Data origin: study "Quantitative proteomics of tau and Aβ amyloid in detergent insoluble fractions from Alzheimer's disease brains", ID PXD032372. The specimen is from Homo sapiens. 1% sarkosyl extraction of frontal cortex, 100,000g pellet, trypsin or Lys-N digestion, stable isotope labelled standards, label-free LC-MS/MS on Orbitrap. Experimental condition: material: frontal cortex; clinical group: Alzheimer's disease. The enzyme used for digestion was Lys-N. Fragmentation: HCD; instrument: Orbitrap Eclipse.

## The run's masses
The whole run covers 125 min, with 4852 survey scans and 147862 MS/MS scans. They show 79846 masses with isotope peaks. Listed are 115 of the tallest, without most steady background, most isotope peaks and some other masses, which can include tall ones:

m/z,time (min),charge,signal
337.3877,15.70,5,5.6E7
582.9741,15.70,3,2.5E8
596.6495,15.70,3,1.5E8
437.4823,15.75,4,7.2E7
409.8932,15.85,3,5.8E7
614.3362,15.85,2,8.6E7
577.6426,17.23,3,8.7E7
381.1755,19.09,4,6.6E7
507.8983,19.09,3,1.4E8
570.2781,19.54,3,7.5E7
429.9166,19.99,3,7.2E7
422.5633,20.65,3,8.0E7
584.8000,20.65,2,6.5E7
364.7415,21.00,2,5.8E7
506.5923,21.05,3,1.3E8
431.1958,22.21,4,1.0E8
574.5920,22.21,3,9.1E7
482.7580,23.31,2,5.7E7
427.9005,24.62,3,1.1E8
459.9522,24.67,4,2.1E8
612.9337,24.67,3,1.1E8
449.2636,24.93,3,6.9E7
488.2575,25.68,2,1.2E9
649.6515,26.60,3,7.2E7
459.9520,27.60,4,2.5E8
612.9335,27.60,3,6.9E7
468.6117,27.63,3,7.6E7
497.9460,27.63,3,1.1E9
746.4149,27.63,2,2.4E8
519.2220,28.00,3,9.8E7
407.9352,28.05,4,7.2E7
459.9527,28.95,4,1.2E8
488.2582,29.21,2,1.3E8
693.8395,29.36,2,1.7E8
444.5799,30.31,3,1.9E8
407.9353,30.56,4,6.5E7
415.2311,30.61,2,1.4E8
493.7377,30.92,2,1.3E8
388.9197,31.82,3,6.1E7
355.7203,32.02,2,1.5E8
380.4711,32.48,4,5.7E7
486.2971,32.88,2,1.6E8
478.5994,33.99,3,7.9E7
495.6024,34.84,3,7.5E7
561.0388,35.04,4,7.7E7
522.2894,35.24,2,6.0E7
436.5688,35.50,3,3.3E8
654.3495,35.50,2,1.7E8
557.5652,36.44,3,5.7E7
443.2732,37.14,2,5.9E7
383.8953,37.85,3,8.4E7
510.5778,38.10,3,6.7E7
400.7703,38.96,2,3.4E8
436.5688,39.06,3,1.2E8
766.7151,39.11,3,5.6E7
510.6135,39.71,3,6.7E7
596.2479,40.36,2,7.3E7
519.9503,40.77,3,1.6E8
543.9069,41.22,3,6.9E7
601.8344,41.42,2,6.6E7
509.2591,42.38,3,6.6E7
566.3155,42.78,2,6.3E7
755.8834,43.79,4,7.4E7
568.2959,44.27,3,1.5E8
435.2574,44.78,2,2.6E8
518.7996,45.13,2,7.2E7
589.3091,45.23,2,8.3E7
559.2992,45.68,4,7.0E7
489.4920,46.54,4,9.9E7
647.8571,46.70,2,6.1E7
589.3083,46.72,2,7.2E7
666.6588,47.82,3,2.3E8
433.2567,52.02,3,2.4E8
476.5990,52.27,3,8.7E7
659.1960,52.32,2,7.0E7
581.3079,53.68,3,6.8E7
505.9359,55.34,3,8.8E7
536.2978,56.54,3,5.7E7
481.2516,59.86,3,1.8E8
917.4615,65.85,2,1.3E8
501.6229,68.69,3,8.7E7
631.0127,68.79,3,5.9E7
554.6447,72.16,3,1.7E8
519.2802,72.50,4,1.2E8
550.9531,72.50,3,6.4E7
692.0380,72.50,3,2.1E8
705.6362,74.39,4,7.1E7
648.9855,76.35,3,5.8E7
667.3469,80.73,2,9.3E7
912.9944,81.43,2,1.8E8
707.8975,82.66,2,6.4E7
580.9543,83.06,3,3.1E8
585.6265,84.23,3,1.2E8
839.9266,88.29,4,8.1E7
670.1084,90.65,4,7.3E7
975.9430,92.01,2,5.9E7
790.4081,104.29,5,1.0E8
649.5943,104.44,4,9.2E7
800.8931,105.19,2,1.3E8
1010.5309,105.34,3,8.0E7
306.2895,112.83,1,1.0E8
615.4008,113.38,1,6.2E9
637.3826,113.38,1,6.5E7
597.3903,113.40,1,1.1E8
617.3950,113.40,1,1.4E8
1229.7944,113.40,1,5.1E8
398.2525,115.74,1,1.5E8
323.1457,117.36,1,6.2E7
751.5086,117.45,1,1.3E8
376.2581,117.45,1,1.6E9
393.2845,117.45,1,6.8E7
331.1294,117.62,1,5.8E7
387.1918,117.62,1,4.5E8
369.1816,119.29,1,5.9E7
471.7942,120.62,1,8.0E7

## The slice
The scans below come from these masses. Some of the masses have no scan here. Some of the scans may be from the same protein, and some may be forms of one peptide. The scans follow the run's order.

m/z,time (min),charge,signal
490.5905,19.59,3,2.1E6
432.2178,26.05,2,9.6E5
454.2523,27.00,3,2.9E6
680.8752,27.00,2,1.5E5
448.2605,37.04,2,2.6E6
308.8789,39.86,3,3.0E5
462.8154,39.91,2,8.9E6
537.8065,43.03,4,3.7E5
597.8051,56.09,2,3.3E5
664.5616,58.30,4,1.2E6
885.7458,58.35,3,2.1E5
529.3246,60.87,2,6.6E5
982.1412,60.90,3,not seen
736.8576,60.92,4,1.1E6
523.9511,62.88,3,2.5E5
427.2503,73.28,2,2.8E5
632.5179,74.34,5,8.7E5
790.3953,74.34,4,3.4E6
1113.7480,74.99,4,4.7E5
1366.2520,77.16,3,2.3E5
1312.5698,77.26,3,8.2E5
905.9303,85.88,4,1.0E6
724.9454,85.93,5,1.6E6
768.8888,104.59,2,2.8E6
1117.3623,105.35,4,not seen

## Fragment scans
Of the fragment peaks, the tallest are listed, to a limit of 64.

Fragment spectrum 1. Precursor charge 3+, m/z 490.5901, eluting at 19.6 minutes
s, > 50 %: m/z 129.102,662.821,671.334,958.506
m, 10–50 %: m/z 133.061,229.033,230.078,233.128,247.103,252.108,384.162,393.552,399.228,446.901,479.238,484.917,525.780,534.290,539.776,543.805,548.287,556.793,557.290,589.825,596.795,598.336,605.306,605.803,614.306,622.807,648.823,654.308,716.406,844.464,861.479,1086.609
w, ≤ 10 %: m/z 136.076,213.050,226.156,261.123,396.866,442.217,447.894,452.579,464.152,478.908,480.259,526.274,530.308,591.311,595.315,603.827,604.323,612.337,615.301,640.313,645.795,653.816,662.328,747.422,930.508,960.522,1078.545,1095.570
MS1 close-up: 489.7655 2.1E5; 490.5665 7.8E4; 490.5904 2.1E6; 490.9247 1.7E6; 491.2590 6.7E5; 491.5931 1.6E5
Explained peaks:
* 133.061 = y1 +N
* 247.103 = y2 +N
* 384.162 = y3 +H
* 622.807 = y10 2+
* 671.334 = y11 2+ +P
* 447.894 = y11 3+
* 226.156 = b2 +KP
* 1086.609 = b9
* 543.805 = b9 2+
* 612.337 = b10 2+ +H
* 230.078 = y2-NH3
* 614.306 = y10-NH3 2+
* 662.328 = y11-H2O 2+
* 662.821 = y11-NH3 2+
* 603.827 = b10-NH3 2+
* 484.917 = precursor-NH3 3+
* 479.238 = int VQNH
* 530.308 = int PYLR
* 716.406 = int PYLRSV
* 136.076 = immonium Y
* 604.323 = b10-NH3 2+ iso1
Call: KPYLRSVQNHNN [0.90]
Source protein: Clathrin heavy chain 1 (CLTC, Q00610)

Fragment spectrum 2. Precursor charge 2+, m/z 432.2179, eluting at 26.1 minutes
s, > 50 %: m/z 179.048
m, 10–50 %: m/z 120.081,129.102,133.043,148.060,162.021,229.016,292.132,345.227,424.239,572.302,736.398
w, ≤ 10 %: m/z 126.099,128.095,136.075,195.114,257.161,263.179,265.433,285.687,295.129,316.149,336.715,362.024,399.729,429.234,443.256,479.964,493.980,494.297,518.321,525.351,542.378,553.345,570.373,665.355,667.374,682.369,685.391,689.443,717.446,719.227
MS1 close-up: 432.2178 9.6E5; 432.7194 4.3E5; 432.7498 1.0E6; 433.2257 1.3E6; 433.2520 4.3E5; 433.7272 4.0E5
Explained peaks:
* 179.048 = y1 +C[Carbamidomethyl]
* 292.132 = y2 +L
* 257.161 = b2 +KQ
* 443.256 = b4 +SV
* 572.302 = b5 +E
* 685.391 = b6 +L
* 667.374 = b6-H2O
* 316.149 = int SVE
* 429.234 = int SVEL
* 133.043 = immonium C(cam)
Call: KQSVELC[Carbamidomethyl] [0.95]
Source protein: Clathrin heavy chain 1 (CLTC, Q00610)

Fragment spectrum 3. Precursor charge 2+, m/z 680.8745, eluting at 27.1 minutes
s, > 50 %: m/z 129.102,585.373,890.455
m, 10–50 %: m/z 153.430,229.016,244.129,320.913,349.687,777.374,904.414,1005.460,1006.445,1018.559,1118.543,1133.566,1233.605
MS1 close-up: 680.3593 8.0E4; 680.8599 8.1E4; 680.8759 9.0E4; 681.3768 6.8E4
Explained peaks:
* 777.374 = y7
* 890.455 = y8 +L
* 1018.559 = y9 +K
* 1133.566 = y10 +D
Call: KVDKLDASESLR [0.90]
Source protein: Clathrin heavy chain 1 (CLTC, Q00610)

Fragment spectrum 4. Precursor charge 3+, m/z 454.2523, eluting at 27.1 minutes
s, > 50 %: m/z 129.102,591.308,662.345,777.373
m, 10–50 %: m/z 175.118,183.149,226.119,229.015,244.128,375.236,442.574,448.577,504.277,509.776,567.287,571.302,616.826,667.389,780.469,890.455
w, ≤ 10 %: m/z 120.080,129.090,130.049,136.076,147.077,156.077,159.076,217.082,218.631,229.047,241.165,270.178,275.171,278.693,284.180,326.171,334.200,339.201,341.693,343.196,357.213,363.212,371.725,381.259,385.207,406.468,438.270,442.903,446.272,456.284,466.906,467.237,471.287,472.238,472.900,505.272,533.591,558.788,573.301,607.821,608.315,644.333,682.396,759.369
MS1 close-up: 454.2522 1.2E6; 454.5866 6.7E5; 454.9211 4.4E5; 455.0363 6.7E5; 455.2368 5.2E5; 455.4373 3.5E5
Explained peaks:
* 175.118 = y1 +R
* 375.236 = y3 +SL
* 504.277 = y4 +E
* 591.308 = y5 +S
* 662.345 = y6 +A
* 777.373 = y7 +D
* 890.455 = y8 +L
* 509.776 = y9 2+ +K
* 567.287 = y10 2+ +D
* 616.826 = y11 2+ +V
* 343.196 = b3 +KVD
* 471.287 = b4 +K
* 244.128 = y4-NH3 2+
* 573.301 = y5-H2O
* 644.333 = y6-H2O
* 759.369 = y7-H2O
* 607.821 = y11-H2O 2+
* 608.315 = y11-NH3 2+
* 326.171 = b3-NH3
* 284.180 = b5-NH3 2+
* 341.693 = b6-NH3 2+
* 448.577 = precursor-NH3 3+
* 159.076 = int AS
* 217.082 = int SE
* 357.213 = int DKL
* 456.284 = int VDKL
* 472.238 = int DKLD
Call: KVDKLDASESLR [0.99]
Source protein: Clathrin heavy chain 1 (CLTC, Q00610)

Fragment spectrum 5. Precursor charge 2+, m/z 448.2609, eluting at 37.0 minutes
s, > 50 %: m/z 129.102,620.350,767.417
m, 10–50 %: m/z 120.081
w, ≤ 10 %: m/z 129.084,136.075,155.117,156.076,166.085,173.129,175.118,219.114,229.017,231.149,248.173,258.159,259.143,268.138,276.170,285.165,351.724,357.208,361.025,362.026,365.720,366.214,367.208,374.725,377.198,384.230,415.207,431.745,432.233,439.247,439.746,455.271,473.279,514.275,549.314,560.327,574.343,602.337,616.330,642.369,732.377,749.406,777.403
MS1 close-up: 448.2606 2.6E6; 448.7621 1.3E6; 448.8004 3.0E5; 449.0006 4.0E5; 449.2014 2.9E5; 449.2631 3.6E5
Explained peaks:
* 166.085 = y1 +F
* 549.314 = y5
* 620.350 = y6 +A
* 767.417 = y7 +F
* 276.170 = b2 +KF
* 560.327 = b5 +AGR
* 365.720 = b7 2+ +VA
* 219.114 = y2-H2O
* 258.159 = b2-H2O
* 259.143 = b2-NH3
* 642.369 = b6-NH3
* 357.208 = b7-NH3 2+
* 248.173 = a2
* 439.746 = precursor-NH3 2+
* 285.165 = int AGR
* 432.233 = int FAGR
* 120.081 = immonium F
Call: KFAGRVAF [0.99]
Source protein: Sodium/potassium-transporting ATPase subunit beta-2 (ATP1B2, P14415)

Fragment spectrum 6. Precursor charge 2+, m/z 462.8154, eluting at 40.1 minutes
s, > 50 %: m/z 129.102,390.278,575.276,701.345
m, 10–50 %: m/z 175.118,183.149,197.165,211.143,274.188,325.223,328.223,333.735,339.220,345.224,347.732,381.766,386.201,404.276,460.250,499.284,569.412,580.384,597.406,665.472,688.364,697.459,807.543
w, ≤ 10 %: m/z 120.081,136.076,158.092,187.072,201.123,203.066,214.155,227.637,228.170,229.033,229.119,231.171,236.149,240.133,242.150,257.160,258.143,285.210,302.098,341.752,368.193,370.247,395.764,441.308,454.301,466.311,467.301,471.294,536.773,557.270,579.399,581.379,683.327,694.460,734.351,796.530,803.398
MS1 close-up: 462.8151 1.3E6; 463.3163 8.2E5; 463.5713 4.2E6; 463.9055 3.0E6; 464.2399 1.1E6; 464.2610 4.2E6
Explained peaks:
* 231.171 = y2 +LV
* 328.223 = y3 +P
* 441.308 = y4 +L
* 697.459 = y6 +KQ
* 796.530 = y7 +V
* 228.170 = b2 +KV
* 597.406 = b5 +KQL
* 694.460 = b6 +P
* 347.732 = b6 2+
* 807.543 = b7 +L
* 404.276 = b7 2+
* 211.143 = b2-NH3
* 466.311 = b4-H2O
* 467.301 = b4-NH3
* 579.399 = b5-H2O
* 580.384 = b5-NH3
* 339.220 = b6-NH3 2+
* 395.764 = b7-NH3 2+
* 569.412 = a5
* 454.301 = precursor-NH3 2+
* 370.247 = int KQL
Call: KVKQLPLV [0.95]
Source protein: Clathrin heavy chain 1 (CLTC, Q00610)
Likely co-fragmented peptide: KEQISDIDDAVR [z=3] - y1 175.118, b2 258.143, y2 274.188, y3 345.224, b3 386.201, y4 460.250, b4 499.284, y5 575.276, y6 688.364, b6 701.345

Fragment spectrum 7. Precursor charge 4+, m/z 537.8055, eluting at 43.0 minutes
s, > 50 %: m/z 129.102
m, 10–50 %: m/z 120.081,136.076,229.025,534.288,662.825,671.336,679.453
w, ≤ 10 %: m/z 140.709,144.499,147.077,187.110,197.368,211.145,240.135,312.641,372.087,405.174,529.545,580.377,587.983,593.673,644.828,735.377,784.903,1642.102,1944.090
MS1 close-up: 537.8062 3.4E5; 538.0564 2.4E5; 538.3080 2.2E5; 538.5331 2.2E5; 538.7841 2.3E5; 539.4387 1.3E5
Explained peaks:
* 671.336 = y11 2+
* 735.377 = y12 2+ +K
* 784.903 = y13 2+ +V
* 580.377 = b5
* 679.453 = b6 +V
* 662.825 = y11-NH3 2+
* 240.135 = b2-NH3
* 120.081 = b2-H2O 2+
* 136.076 = immonium Y
Call: KQLPLVKPYLRSVQNHNN [0.60]
Source protein: Clathrin heavy chain 1 (CLTC, Q00610), if the peptide is right

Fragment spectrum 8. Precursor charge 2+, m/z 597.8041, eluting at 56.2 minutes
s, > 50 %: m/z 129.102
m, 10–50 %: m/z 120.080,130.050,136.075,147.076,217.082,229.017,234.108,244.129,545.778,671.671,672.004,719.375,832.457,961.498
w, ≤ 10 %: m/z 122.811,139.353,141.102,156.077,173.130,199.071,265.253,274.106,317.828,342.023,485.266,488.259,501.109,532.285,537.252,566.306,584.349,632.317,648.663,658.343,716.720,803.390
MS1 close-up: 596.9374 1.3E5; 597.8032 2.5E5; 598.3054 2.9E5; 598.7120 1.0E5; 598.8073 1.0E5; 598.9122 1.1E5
Explained peaks:
* 147.076 = y1 +Q
* 234.108 = y2 +S
* 485.266 = b4
* 719.375 = b6 +SF
* 832.457 = b7 +L
* 961.498 = b8 +E
* 130.050 = y1-NH3
* 217.082 = y2-NH3
* 120.080 = immonium F
Call: KELNSFLESQ [0.95]
Source protein: Serine/threonine-protein kinase TAO1 (TAOK1, Q7L7X3)

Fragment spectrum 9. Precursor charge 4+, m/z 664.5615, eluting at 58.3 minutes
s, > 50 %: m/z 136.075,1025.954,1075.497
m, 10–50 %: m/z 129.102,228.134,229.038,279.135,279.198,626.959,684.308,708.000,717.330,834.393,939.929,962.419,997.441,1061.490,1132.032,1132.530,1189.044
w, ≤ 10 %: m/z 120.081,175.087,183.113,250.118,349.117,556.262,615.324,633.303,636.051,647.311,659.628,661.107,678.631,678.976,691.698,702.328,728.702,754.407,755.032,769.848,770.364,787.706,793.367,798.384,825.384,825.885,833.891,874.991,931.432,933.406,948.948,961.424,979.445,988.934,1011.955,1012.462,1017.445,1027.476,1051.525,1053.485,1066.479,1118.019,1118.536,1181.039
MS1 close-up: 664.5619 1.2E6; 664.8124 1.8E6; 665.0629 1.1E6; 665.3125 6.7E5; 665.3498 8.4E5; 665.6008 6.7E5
Explained peaks:
* 279.135 = y2 +YP
* 769.848 = b12 2+
* 833.891 = b13 2+ +Q
* 556.262 = b13 3+
* 939.929 = b15 2+ +PD
* 626.959 = b15 3+
* 997.441 = b16 2+ +N[Deamidated]
* 1025.954 = b17 2+ +G
* 684.308 = b17 3+
* 1075.497 = b18 2+ +V
* 717.330 = b18 3+
* 1132.032 = b19 2+ +L
* 755.032 = b19 3+
* 1189.044 = b20 2+ +N
* 933.406 = y16-NH3 2+
* 825.384 = b13-NH3 2+
* 931.432 = b15-NH3 2+
* 988.934 = b16-NH3 2+
* 1017.445 = b17-NH3 2+
* 1066.479 = b18-H2O 2+
* 228.134 = int LN
* 136.075 = immonium Y
* 825.885 = b13-NH3 2+ iso1
* 834.393 = b13 2+ iso1
* 1132.530 = b19 2+ iso1
Call: KNDVC[Carbamidomethyl]RPGRYYEQPDN[Deamidated]GVLNYP [0.85]
Source protein: Sodium/potassium-transporting ATPase subunit beta-2 (ATP1B2, P14415)

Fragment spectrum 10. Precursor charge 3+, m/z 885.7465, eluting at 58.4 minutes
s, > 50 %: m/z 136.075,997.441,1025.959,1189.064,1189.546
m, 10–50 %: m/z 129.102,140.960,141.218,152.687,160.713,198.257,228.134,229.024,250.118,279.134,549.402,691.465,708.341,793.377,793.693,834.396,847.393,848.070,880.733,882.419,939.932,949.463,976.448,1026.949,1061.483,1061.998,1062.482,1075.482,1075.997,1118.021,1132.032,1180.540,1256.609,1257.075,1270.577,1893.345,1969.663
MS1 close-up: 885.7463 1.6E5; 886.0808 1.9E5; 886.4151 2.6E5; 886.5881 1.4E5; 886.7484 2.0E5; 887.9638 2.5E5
Same neutral mass as scan 9, in a different charge state and at about the same time. The peaks in common include scan 9's b15 2+, b16 2+, b17 2+, b18 2+, b19 2+, b20 2+ and y2.
Explained peaks:
* 279.134 = y2 +YP
* 882.419 = b14 2+
* 939.932 = b15 2+ +D
* 997.441 = b16 2+ +N[Deamidated]
* 1025.959 = b17 2+ +G
* 1075.482 = b18 2+ +V
* 1132.032 = b19 2+ +L
* 1189.064 = b20 2+ +N
* 1270.577 = b21 2+ +Y
* 1180.540 = b20-NH3 2+
* 228.134 = int LN
* 136.075 = immonium Y
Call: KNDVC[Carbamidomethyl]RPGRYYEQPDN[Deamidated]GVLNYP [0.90]
Source protein: Sodium/potassium-transporting ATPase subunit beta-2 (ATP1B2, P14415)

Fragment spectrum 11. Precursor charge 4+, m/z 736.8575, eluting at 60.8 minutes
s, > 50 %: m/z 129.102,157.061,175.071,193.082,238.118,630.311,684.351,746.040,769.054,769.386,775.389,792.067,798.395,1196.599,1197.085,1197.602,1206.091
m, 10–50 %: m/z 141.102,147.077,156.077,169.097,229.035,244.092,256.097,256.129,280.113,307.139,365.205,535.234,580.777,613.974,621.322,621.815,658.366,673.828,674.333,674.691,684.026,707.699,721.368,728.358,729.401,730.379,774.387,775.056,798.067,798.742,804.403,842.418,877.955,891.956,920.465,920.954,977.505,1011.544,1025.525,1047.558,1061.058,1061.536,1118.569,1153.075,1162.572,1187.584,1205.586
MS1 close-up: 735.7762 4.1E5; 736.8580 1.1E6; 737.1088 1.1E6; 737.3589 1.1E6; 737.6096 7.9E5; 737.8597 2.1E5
Explained peaks:
* 193.082 = y2 +SS
* 280.113 = y3 +S
* 535.234 = y6 +PAS
* 658.366 = b5
* 729.401 = b6 +A
* 365.205 = b6 2+
* 580.777 = b10 2+
* 630.311 = b11 2+ +V
* 673.828 = b12 2+ +S
* 730.379 = b13 2+ +I
* 842.418 = b15 2+ +SH
* 891.956 = b16 2+ +V
* 920.465 = b17 2+ +G
* 613.974 = b17 3+
* 1025.525 = b19 2+ +PI
* 684.026 = b19 3+
* 1061.058 = b20 2+ +A
* 707.699 = b20 3+
* 1118.569 = b21 2+ +D
* 746.040 = b21 3+
* 775.056 = b22 3+ +S
* 1205.586 = b23 2+ +S
* 175.071 = y2-H2O
* 721.368 = b13-H2O 2+
* 1153.075 = b22-H2O 2+
* 1196.599 = b23-H2O 2+
* 1197.085 = b23-NH3 2+
* 141.102 = int AP-CO
* 169.097 = int AP
* 238.118 = int APS-H2O
* 256.129 = int APS
* 674.333 = b12 2+ iso1
* 775.389 = b22 3+ iso1
* 1206.091 = b23 2+ iso1
Call: KRFPEAPSC[Carbamidomethyl]SVSISHVGPIADSSPASSSS [0.99]
Source protein: PHD finger protein 24 (PHF24, Q9UPV7)

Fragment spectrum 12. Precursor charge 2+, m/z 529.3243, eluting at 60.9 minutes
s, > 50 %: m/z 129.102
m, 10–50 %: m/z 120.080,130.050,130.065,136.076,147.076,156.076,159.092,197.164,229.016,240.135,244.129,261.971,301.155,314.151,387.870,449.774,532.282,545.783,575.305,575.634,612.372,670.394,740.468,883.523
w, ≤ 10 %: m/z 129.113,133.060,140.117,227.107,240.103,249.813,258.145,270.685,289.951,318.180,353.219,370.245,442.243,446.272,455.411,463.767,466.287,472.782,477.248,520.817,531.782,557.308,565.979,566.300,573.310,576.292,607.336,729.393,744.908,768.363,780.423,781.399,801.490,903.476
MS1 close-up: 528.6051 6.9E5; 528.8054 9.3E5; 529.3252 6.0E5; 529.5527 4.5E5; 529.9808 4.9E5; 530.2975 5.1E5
Explained peaks:
* 318.180 = y2 +WL
* 446.272 = y3 +K
* 801.490 = y6 +LLE
* 370.245 = b3 +KQL
* 612.372 = b5 +LE
* 740.468 = b6 +K
* 557.308 = y4-H2O
* 670.394 = y5-H2O
* 240.135 = b2-NH3
* 353.219 = b3-NH3
* 520.817 = precursor-NH3 2+
* 159.092 = immonium W
Call: KQLLEKWL [0.80]
Source protein: Clathrin heavy chain 1 (CLTC, Q00610) (or a close relative), if the peptide is right

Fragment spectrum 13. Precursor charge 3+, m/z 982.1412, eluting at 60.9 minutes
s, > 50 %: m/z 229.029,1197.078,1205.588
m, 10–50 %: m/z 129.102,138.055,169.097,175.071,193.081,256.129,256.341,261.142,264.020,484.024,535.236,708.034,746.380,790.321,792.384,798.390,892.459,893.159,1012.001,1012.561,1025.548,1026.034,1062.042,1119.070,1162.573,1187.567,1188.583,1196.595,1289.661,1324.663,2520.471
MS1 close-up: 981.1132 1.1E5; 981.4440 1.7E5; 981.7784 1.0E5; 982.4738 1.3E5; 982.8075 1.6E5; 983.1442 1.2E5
The same neutral mass as scan 11, at another charge and at about the same time. Shared peaks include scan 11's b19 2+, b23 2+, y2 and y6.
Explained peaks:
* 193.081 = y2 +SS
* 535.236 = y6
* 1025.548 = b19 2+
* 1205.588 = b23 2+
* 1289.661 = b25 2+ +PA
* 175.071 = y2-H2O
* 1196.595 = b23-H2O 2+
* 1197.078 = b23-NH3 2+
* 1324.663 = b26-NH3 2+
* 256.129 = int APS
Call: KRFPEAPSC[Carbamidomethyl]SVSISHVGPIADSSPASSSS [0.60]
Source protein: PHD finger protein 24 (PHF24, Q9UPV7), if the peptide is right

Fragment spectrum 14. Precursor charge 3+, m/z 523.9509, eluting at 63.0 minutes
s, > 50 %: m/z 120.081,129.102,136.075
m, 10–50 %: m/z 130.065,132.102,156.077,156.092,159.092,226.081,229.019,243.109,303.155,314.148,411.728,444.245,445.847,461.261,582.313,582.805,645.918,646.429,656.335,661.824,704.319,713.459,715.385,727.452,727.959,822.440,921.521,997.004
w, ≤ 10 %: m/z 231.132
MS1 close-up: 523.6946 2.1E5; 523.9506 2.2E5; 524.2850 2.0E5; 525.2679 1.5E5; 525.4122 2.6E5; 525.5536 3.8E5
Explained peaks:
* 132.102 = y1 +I
* 822.440 = b7
* 411.728 = b7 2+
* 921.521 = b8 +V
* 461.261 = b8 2+
* 582.313 = b10 2+ +QN
* 120.081 = immonium F
Call: KSHVEQLVQNQFI [0.90]
Source protein: Threonine synthase-like 1 (THNSL1, Q8IYQ7)

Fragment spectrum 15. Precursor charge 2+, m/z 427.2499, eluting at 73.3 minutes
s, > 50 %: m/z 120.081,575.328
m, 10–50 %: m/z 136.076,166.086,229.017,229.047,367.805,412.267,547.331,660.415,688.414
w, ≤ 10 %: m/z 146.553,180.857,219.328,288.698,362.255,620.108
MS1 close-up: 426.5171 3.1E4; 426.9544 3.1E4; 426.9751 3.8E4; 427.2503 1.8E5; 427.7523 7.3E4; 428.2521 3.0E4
Explained peaks:
* 166.086 = y1 +F
* 412.267 = b4
* 575.328 = b5 +Y
* 688.414 = b6 +L
* 547.331 = a5
* 660.415 = a6
* 120.081 = immonium F
* 136.076 = immonium Y
Call: RIAAYLF [0.80]; else RAIAYLF [0.10]; else VGRVYLF [0.05]
More than one sequence is compatible with the scan.
Source protein: Clathrin heavy chain 1 (CLTC, Q00610), if the peptide is right

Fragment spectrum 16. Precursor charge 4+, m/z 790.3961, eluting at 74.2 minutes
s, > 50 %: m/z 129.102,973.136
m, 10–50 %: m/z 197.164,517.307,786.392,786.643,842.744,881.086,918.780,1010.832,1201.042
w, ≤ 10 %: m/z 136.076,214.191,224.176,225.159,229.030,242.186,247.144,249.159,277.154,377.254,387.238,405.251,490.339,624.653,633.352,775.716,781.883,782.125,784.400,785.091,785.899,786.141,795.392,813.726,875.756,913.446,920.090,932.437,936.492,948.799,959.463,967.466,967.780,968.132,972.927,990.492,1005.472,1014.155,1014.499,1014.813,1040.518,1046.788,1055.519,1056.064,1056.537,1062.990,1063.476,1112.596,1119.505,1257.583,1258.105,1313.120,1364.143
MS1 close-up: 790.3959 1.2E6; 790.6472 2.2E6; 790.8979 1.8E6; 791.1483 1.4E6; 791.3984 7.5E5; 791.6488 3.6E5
Explained peaks:
* 517.307 = y5
* 795.392 = y7 +YD
* 1055.519 = y9 +PY
* 784.400 = y13 2+
* 775.716 = y19 3+
* 813.726 = y20 3+ +N
* 842.744 = y21 3+ +S
* 881.086 = y22 3+ +D
* 918.780 = y23 3+ +I
* 973.136 = y24 3+ +Y
* 1010.832 = y25 3+ +I
* 242.186 = b2 +KI
* 405.251 = b3 +Y
* 633.352 = b5 +ID
* 1040.518 = y17-NH3 2+
* 224.176 = b2-H2O
* 225.159 = b2-NH3
* 387.238 = b3-H2O
* 1313.120 = b21-NH3 2+
* 214.191 = a2
* 377.254 = a3
* 785.899 = precursor-H2O 4+
* 786.141 = precursor-NH3 4+
* 249.159 = int IY-CO
* 277.154 = int IY
* 136.076 = immonium Y
* 786.392 = precursor-NH3 4+ iso1
* 786.643 = precursor-NH3 4+ iso2
Call: KIYIDSNNNPERFLRENPYYDSRVVG [0.90]
Source protein: Clathrin heavy chain 1 (CLTC, Q00610)

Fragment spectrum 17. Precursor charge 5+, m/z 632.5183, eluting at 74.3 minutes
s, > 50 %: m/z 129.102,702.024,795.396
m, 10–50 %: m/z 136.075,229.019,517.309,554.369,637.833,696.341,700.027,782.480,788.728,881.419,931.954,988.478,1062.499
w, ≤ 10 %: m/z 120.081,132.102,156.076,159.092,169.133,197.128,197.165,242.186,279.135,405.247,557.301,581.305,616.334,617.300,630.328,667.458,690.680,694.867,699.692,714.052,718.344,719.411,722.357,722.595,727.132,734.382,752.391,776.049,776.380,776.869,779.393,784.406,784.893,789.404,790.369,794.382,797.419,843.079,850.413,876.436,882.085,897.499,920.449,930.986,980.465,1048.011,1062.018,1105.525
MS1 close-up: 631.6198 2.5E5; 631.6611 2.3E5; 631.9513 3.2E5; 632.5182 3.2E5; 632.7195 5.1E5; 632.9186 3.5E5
Same neutral mass as scan 16, at another charge and at about the same time. Shared peaks include that scan's b2, b3, y5, y7 and y13 2+.
Explained peaks:
* 517.309 = y5
* 795.396 = y7 +YD
* 784.406 = y13 2+
* 699.692 = y17 3+
* 242.186 = b2 +KI
* 405.247 = b3 +Y
* 930.986 = b15 2+
* 702.024 = b17 3+ +EN
* 734.382 = b18 3+ +P
* 788.728 = b19 3+ +Y
* 843.079 = b20 3+ +Y
* 881.419 = b21 3+ +D
* 616.334 = b5-NH3
* 120.081 = immonium F
* 136.075 = immonium Y
* 700.027 = y17 3+ iso1
Call: KIYIDSNNNPERFLRENPYYDSRVVG [0.90]
Source protein: Clathrin heavy chain 1 (CLTC, Q00610)

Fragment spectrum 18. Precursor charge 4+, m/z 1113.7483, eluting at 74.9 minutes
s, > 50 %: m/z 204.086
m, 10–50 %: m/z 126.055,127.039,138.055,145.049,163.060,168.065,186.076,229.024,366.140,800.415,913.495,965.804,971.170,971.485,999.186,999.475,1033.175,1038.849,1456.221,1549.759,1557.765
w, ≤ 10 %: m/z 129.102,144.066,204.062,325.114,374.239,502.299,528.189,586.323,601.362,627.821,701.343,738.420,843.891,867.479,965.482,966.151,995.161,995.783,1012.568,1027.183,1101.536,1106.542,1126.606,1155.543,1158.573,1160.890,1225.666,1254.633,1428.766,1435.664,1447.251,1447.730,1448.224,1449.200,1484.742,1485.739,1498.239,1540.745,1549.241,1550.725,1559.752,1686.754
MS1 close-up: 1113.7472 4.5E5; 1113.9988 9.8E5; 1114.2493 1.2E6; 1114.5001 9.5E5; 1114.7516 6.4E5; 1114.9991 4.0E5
Explained peaks:
* 374.239 = y3 +KLN
* 502.299 = y4 +Q
* 601.362 = y5 +V
* 738.420 = y6 +H
* 1254.633 = y10
* 627.821 = y10 2+
* 1484.742 = y12 +TE
* 1686.754 = y14 +SD
* 843.891 = y14 2+
* 586.323 = b5
* 701.343 = b6 +D
* 800.415 = b7 +V
* 913.495 = b8 +I
* 1012.568 = b9 +V
* 1126.606 = b10 +N
* 1225.666 = b11 +V
* 138.055 = HexNAc fragment
* 144.066 = HexNAc fragment
* 168.065 = HexNAc-2H2O
* 186.076 = HexNAc-H2O
* 204.086 = HexNAc
* 366.140 = HexHexNAc
* 528.189 = Hex2HexNAc
* 971.170 = Y0 3+
* 1038.849 = Y1 3+
* 1106.542 = Y2 3+
* 1456.221 = Y0 2+
* 1557.765 = Y1 2+
* 1485.739 = y12 iso1
Call: KTENLDVIVN[Glycan:HexNAc2Hex7]VSDTESWDQHVQKLN [0.90]
Source protein: Sodium/potassium-transporting ATPase subunit beta-2 (ATP1B2, P14415)

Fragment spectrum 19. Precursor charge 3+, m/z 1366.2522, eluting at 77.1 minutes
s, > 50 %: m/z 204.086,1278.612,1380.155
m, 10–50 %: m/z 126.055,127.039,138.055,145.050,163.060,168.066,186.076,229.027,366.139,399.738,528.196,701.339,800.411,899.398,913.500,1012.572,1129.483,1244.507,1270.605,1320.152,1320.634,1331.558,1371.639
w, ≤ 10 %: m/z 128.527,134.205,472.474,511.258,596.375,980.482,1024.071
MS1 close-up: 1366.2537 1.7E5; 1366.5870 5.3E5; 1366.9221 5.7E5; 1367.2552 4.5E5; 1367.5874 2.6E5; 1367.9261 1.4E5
Explained peaks:
* 511.258 = y4
* 899.398 = y7 +SWD
* 1129.483 = y9 +TE
* 1244.507 = y10 +D
* 1331.558 = y11 +S
* 701.339 = b6
* 800.411 = b7 +V
* 913.500 = b8 +I
* 1012.572 = b9 +V
* 138.055 = HexNAc fragment
* 168.066 = HexNAc-2H2O
* 186.076 = HexNAc-H2O
* 204.086 = HexNAc
* 366.139 = HexHexNAc
* 528.196 = Hex2HexNAc
* 1278.612 = Y0 2+
* 1380.155 = Y1 2+
Call: KTENLDVIVN[Glycan:HexNAc2Hex7]VSDTESWDQHVQ [0.90]
Source protein: Sodium/potassium-transporting ATPase subunit beta-2 (ATP1B2, P14415)

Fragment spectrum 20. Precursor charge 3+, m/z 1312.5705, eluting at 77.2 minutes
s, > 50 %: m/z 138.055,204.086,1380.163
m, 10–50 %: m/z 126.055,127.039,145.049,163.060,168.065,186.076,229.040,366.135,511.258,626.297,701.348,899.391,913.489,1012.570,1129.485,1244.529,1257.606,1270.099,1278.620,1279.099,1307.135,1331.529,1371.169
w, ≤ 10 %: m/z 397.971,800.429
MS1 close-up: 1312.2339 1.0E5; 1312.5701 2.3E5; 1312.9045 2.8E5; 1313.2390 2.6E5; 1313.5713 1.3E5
Explained peaks:
* 511.258 = y4
* 626.297 = y5 +D
* 899.391 = y7 +SW
* 1129.485 = y9 +TE
* 1244.529 = y10 +D
* 1331.529 = y11 +S
* 701.348 = b6
* 800.429 = b7 +V
* 913.489 = b8 +I
* 1012.570 = b9 +V
* 138.055 = HexNAc fragment
* 168.065 = HexNAc-2H2O
* 186.076 = HexNAc-H2O
* 204.086 = HexNAc
* 366.135 = HexHexNAc
* 1278.620 = Y0 2+
* 1380.163 = Y1 2+
Call: KTENLDVIVN[Glycan:HexNAc2Hex6]VSDTESWDQHVQ as its M+1 isotope [0.90]
Source protein: Sodium/potassium-transporting ATPase subunit beta-2 (ATP1B2, P14415)

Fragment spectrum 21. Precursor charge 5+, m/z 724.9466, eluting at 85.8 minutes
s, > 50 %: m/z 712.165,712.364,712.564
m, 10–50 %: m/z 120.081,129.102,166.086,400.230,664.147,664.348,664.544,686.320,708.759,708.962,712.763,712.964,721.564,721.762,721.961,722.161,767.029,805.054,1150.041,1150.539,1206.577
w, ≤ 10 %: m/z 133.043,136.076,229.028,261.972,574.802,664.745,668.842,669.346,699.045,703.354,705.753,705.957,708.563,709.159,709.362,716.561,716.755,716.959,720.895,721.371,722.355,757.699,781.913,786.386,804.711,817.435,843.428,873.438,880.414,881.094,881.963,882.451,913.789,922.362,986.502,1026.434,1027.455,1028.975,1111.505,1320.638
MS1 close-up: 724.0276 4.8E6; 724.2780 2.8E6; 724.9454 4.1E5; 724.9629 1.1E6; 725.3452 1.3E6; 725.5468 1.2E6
Explained peaks:
* 166.086 = y1 +F
* 400.230 = b3 +KRD
* 574.802 = b10 2+
* 1028.975 = b17 2+
* 686.320 = b17 3+
* 1150.041 = b19 2+ +LE
* 767.029 = b19 3+
* 1206.577 = b20 2+ +L
* 882.451 = b15-H2O 2+
* 120.081 = immonium F
* 133.043 = immonium C(cam)
* 136.076 = immonium Y
* 1150.539 = b19 2+ iso1
Call: KRDPHLAC[Carbamidomethyl]VAYERGQC[Carbamidomethyl]DLELINVC[Carbamidomethyl]NENSLF [0.60]
Source protein: Clathrin heavy chain 1 (CLTC, Q00610), if the peptide is right

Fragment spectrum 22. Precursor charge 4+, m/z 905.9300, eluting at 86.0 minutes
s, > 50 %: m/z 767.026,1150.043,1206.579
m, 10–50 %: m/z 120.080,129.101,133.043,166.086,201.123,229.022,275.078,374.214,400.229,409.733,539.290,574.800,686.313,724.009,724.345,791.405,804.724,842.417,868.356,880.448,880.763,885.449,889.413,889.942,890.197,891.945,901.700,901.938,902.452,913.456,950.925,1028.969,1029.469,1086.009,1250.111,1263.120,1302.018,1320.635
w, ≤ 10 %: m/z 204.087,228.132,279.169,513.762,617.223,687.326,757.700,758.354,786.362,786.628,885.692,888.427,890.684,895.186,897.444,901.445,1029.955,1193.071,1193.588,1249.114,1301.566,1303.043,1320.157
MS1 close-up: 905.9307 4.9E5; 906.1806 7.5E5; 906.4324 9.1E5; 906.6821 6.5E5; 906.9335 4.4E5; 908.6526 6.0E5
Explained peaks:
* 166.086 = y1 +F
* 279.169 = y2 +L
* 400.229 = b3 +KRD
* 374.214 = b6 2+ +PHL
* 409.733 = b7 2+ +A
* 539.290 = b9 2+ +C[Carbamidomethyl]V
* 574.800 = b10 2+ +A
* 1028.969 = b17 2+
* 686.313 = b17 3+
* 724.009 = b18 3+ +L
* 1150.043 = b19 2+ +E
* 767.026 = b19 3+
* 1206.579 = b20 2+ +L
* 804.724 = b20 3+
* 1263.120 = b21 2+ +I
* 842.417 = b21 3+
* 1320.157 = b22 2+ +N
* 880.448 = b22 3+
* 913.456 = b23 3+ +V
* 901.445 = precursor-H2O 4+
* 201.123 = int SL
* 228.132 = int IN
* 275.078 = int C[Carbamidomethyl]N
* 120.080 = immonium F
* 133.043 = immonium C(cam)
* 724.345 = b18 3+ iso1
* 901.700 = precursor-H2O 4+ iso1
* 1029.469 = b17 2+ iso1
Call: KRDPHLAC[Carbamidomethyl]VAYERGQC[Carbamidomethyl]DLELINVC[Carbamidomethyl]NENSLF [0.90]
Source protein: Clathrin heavy chain 1 (CLTC, Q00610)

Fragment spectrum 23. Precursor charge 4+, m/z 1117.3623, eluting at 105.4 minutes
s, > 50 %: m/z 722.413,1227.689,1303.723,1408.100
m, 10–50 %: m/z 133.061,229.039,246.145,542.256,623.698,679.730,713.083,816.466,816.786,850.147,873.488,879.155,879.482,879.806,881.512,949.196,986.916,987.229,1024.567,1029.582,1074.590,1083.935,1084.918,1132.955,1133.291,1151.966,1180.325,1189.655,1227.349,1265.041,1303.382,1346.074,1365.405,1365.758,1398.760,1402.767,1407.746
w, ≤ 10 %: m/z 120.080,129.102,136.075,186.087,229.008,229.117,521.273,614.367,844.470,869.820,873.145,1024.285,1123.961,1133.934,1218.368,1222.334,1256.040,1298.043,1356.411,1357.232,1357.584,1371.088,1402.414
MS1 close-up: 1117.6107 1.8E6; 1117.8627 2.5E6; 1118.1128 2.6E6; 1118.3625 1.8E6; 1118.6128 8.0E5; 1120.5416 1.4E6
Explained peaks:
* 133.061 = y1 +N
* 246.145 = y2 +L
* 881.512 = b8
* 623.698 = b16 3+
* 679.730 = b18 3+ +PA
* 722.413 = b19 3+ +Q
* 816.466 = b22 3+ +PGQ
* 850.147 = b23 3+ +T
* 879.155 = b24 3+ +S
* 949.196 = b26 3+ +PL
* 1029.582 = b28 3+ +LQ
* 1083.935 = b29 3+ +Y
* 1132.955 = b30 3+ +F
* 1151.966 = b31 3+ +G
* 1189.655 = b32 3+ +I
* 1227.349 = b33 3+ +L
* 1265.041 = b34 3+ +L
* 1303.382 = b35 3+ +D
* 1346.074 = b36 3+ +Q
* 229.117 = y2-NH3
* 542.256 = y5-NH3
* 1074.590 = b19-NH3 2+
* 186.087 = int GQ
* 120.080 = immonium F
* 136.075 = immonium Y
* 879.482 = b24 3+ iso1
* 1133.291 = b30 3+ iso1
* 1227.689 = b33 3+ iso1
* 1303.723 = b35 3+ iso1
Call: KGILRTPDTIRRFQSVPAQPGQTSPLLQYFGILLDQGQLN [0.90]
Source protein: Clathrin heavy chain 1 (CLTC, Q00610)

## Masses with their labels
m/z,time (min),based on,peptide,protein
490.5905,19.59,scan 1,KPYLRSVQNHNN,CLTC
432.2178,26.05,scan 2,KQSVELC[Carbamidomethyl],CLTC
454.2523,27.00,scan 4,KVDKLDASESLR,CLTC
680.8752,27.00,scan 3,KVDKLDASESLR,CLTC
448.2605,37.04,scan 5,KFAGRVAF,ATP1B2
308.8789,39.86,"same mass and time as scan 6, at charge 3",KVKQLPLV,CLTC
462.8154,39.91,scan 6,KVKQLPLV,CLTC
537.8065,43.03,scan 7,KQLPLVKPYLRSVQNHNN (uncertain),"CLTC, if the peptide is right"
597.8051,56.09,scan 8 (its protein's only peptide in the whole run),KELNSFLESQ,TAOK1 (rests on one peptide)
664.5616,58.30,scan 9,KNDVC[Carbamidomethyl]RPGRYYEQPDN[Deamidated]GVLNYP,ATP1B2
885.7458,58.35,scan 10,KNDVC[Carbamidomethyl]RPGRYYEQPDN[Deamidated]GVLNYP,ATP1B2
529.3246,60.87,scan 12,KQLLEKWL (uncertain),"CLTC (or a close relative), if the peptide is right"
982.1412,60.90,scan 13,KRFPEAPSC[Carbamidomethyl]SVSISHVGPIADSSPASSSS (uncertain),"PHF24, if the peptide is right"
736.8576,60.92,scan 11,KRFPEAPSC[Carbamidomethyl]SVSISHVGPIADSSPASSSS,PHF24
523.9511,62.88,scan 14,KSHVEQLVQNQFI,THNSL1
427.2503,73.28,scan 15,RIAAYLF (uncertain),"CLTC, if the peptide is right"
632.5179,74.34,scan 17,KIYIDSNNNPERFLRENPYYDSRVVG,CLTC
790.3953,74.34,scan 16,KIYIDSNNNPERFLRENPYYDSRVVG,CLTC
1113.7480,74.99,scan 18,KTENLDVIVN[Glycan:HexNAc2Hex7]VSDTESWDQHVQKLN,ATP1B2
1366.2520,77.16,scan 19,KTENLDVIVN[Glycan:HexNAc2Hex7]VSDTESWDQHVQ,ATP1B2
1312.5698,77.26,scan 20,KTENLDVIVN[Glycan:HexNAc2Hex6]VSDTESWDQHVQ as its M+1 isotope,ATP1B2
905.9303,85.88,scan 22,KRDPHLAC[Carbamidomethyl]VAYERGQC[Carbamidomethyl]DLELINVC[Carbamidomethyl]NENSLF,CLTC
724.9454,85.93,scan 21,KRDPHLAC[Carbamidomethyl]VAYERGQC[Carbamidomethyl]DLELINVC[Carbamidomethyl]NENSLF (uncertain),"CLTC, if the peptide is right"
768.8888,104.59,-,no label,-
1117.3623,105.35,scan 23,KGILRTPDTIRRFQSVPAQPGQTSPLLQYFGILLDQGQLN,CLTC

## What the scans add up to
- Scans 1, 2, 3, 4, 6, 16, 17, 22 and 23: 7 peptides of Clathrin heavy chain 1 (CLTC, Q00610). These scans cover residues 389-428, 881-906, 911-940, 1441-1460, 1522-1528 and 1609-1620 of its 1675 residues. Scans 7, 12, 15 and 21 may belong here too.
- Scans 5, 9, 10, 18, 19 and 20: 4 peptides of Sodium/potassium-transporting ATPase subunit beta-2 (ATP1B2, P14415). These scans cover residues 87-111, 125-146 and 276-283 of its 290 residues.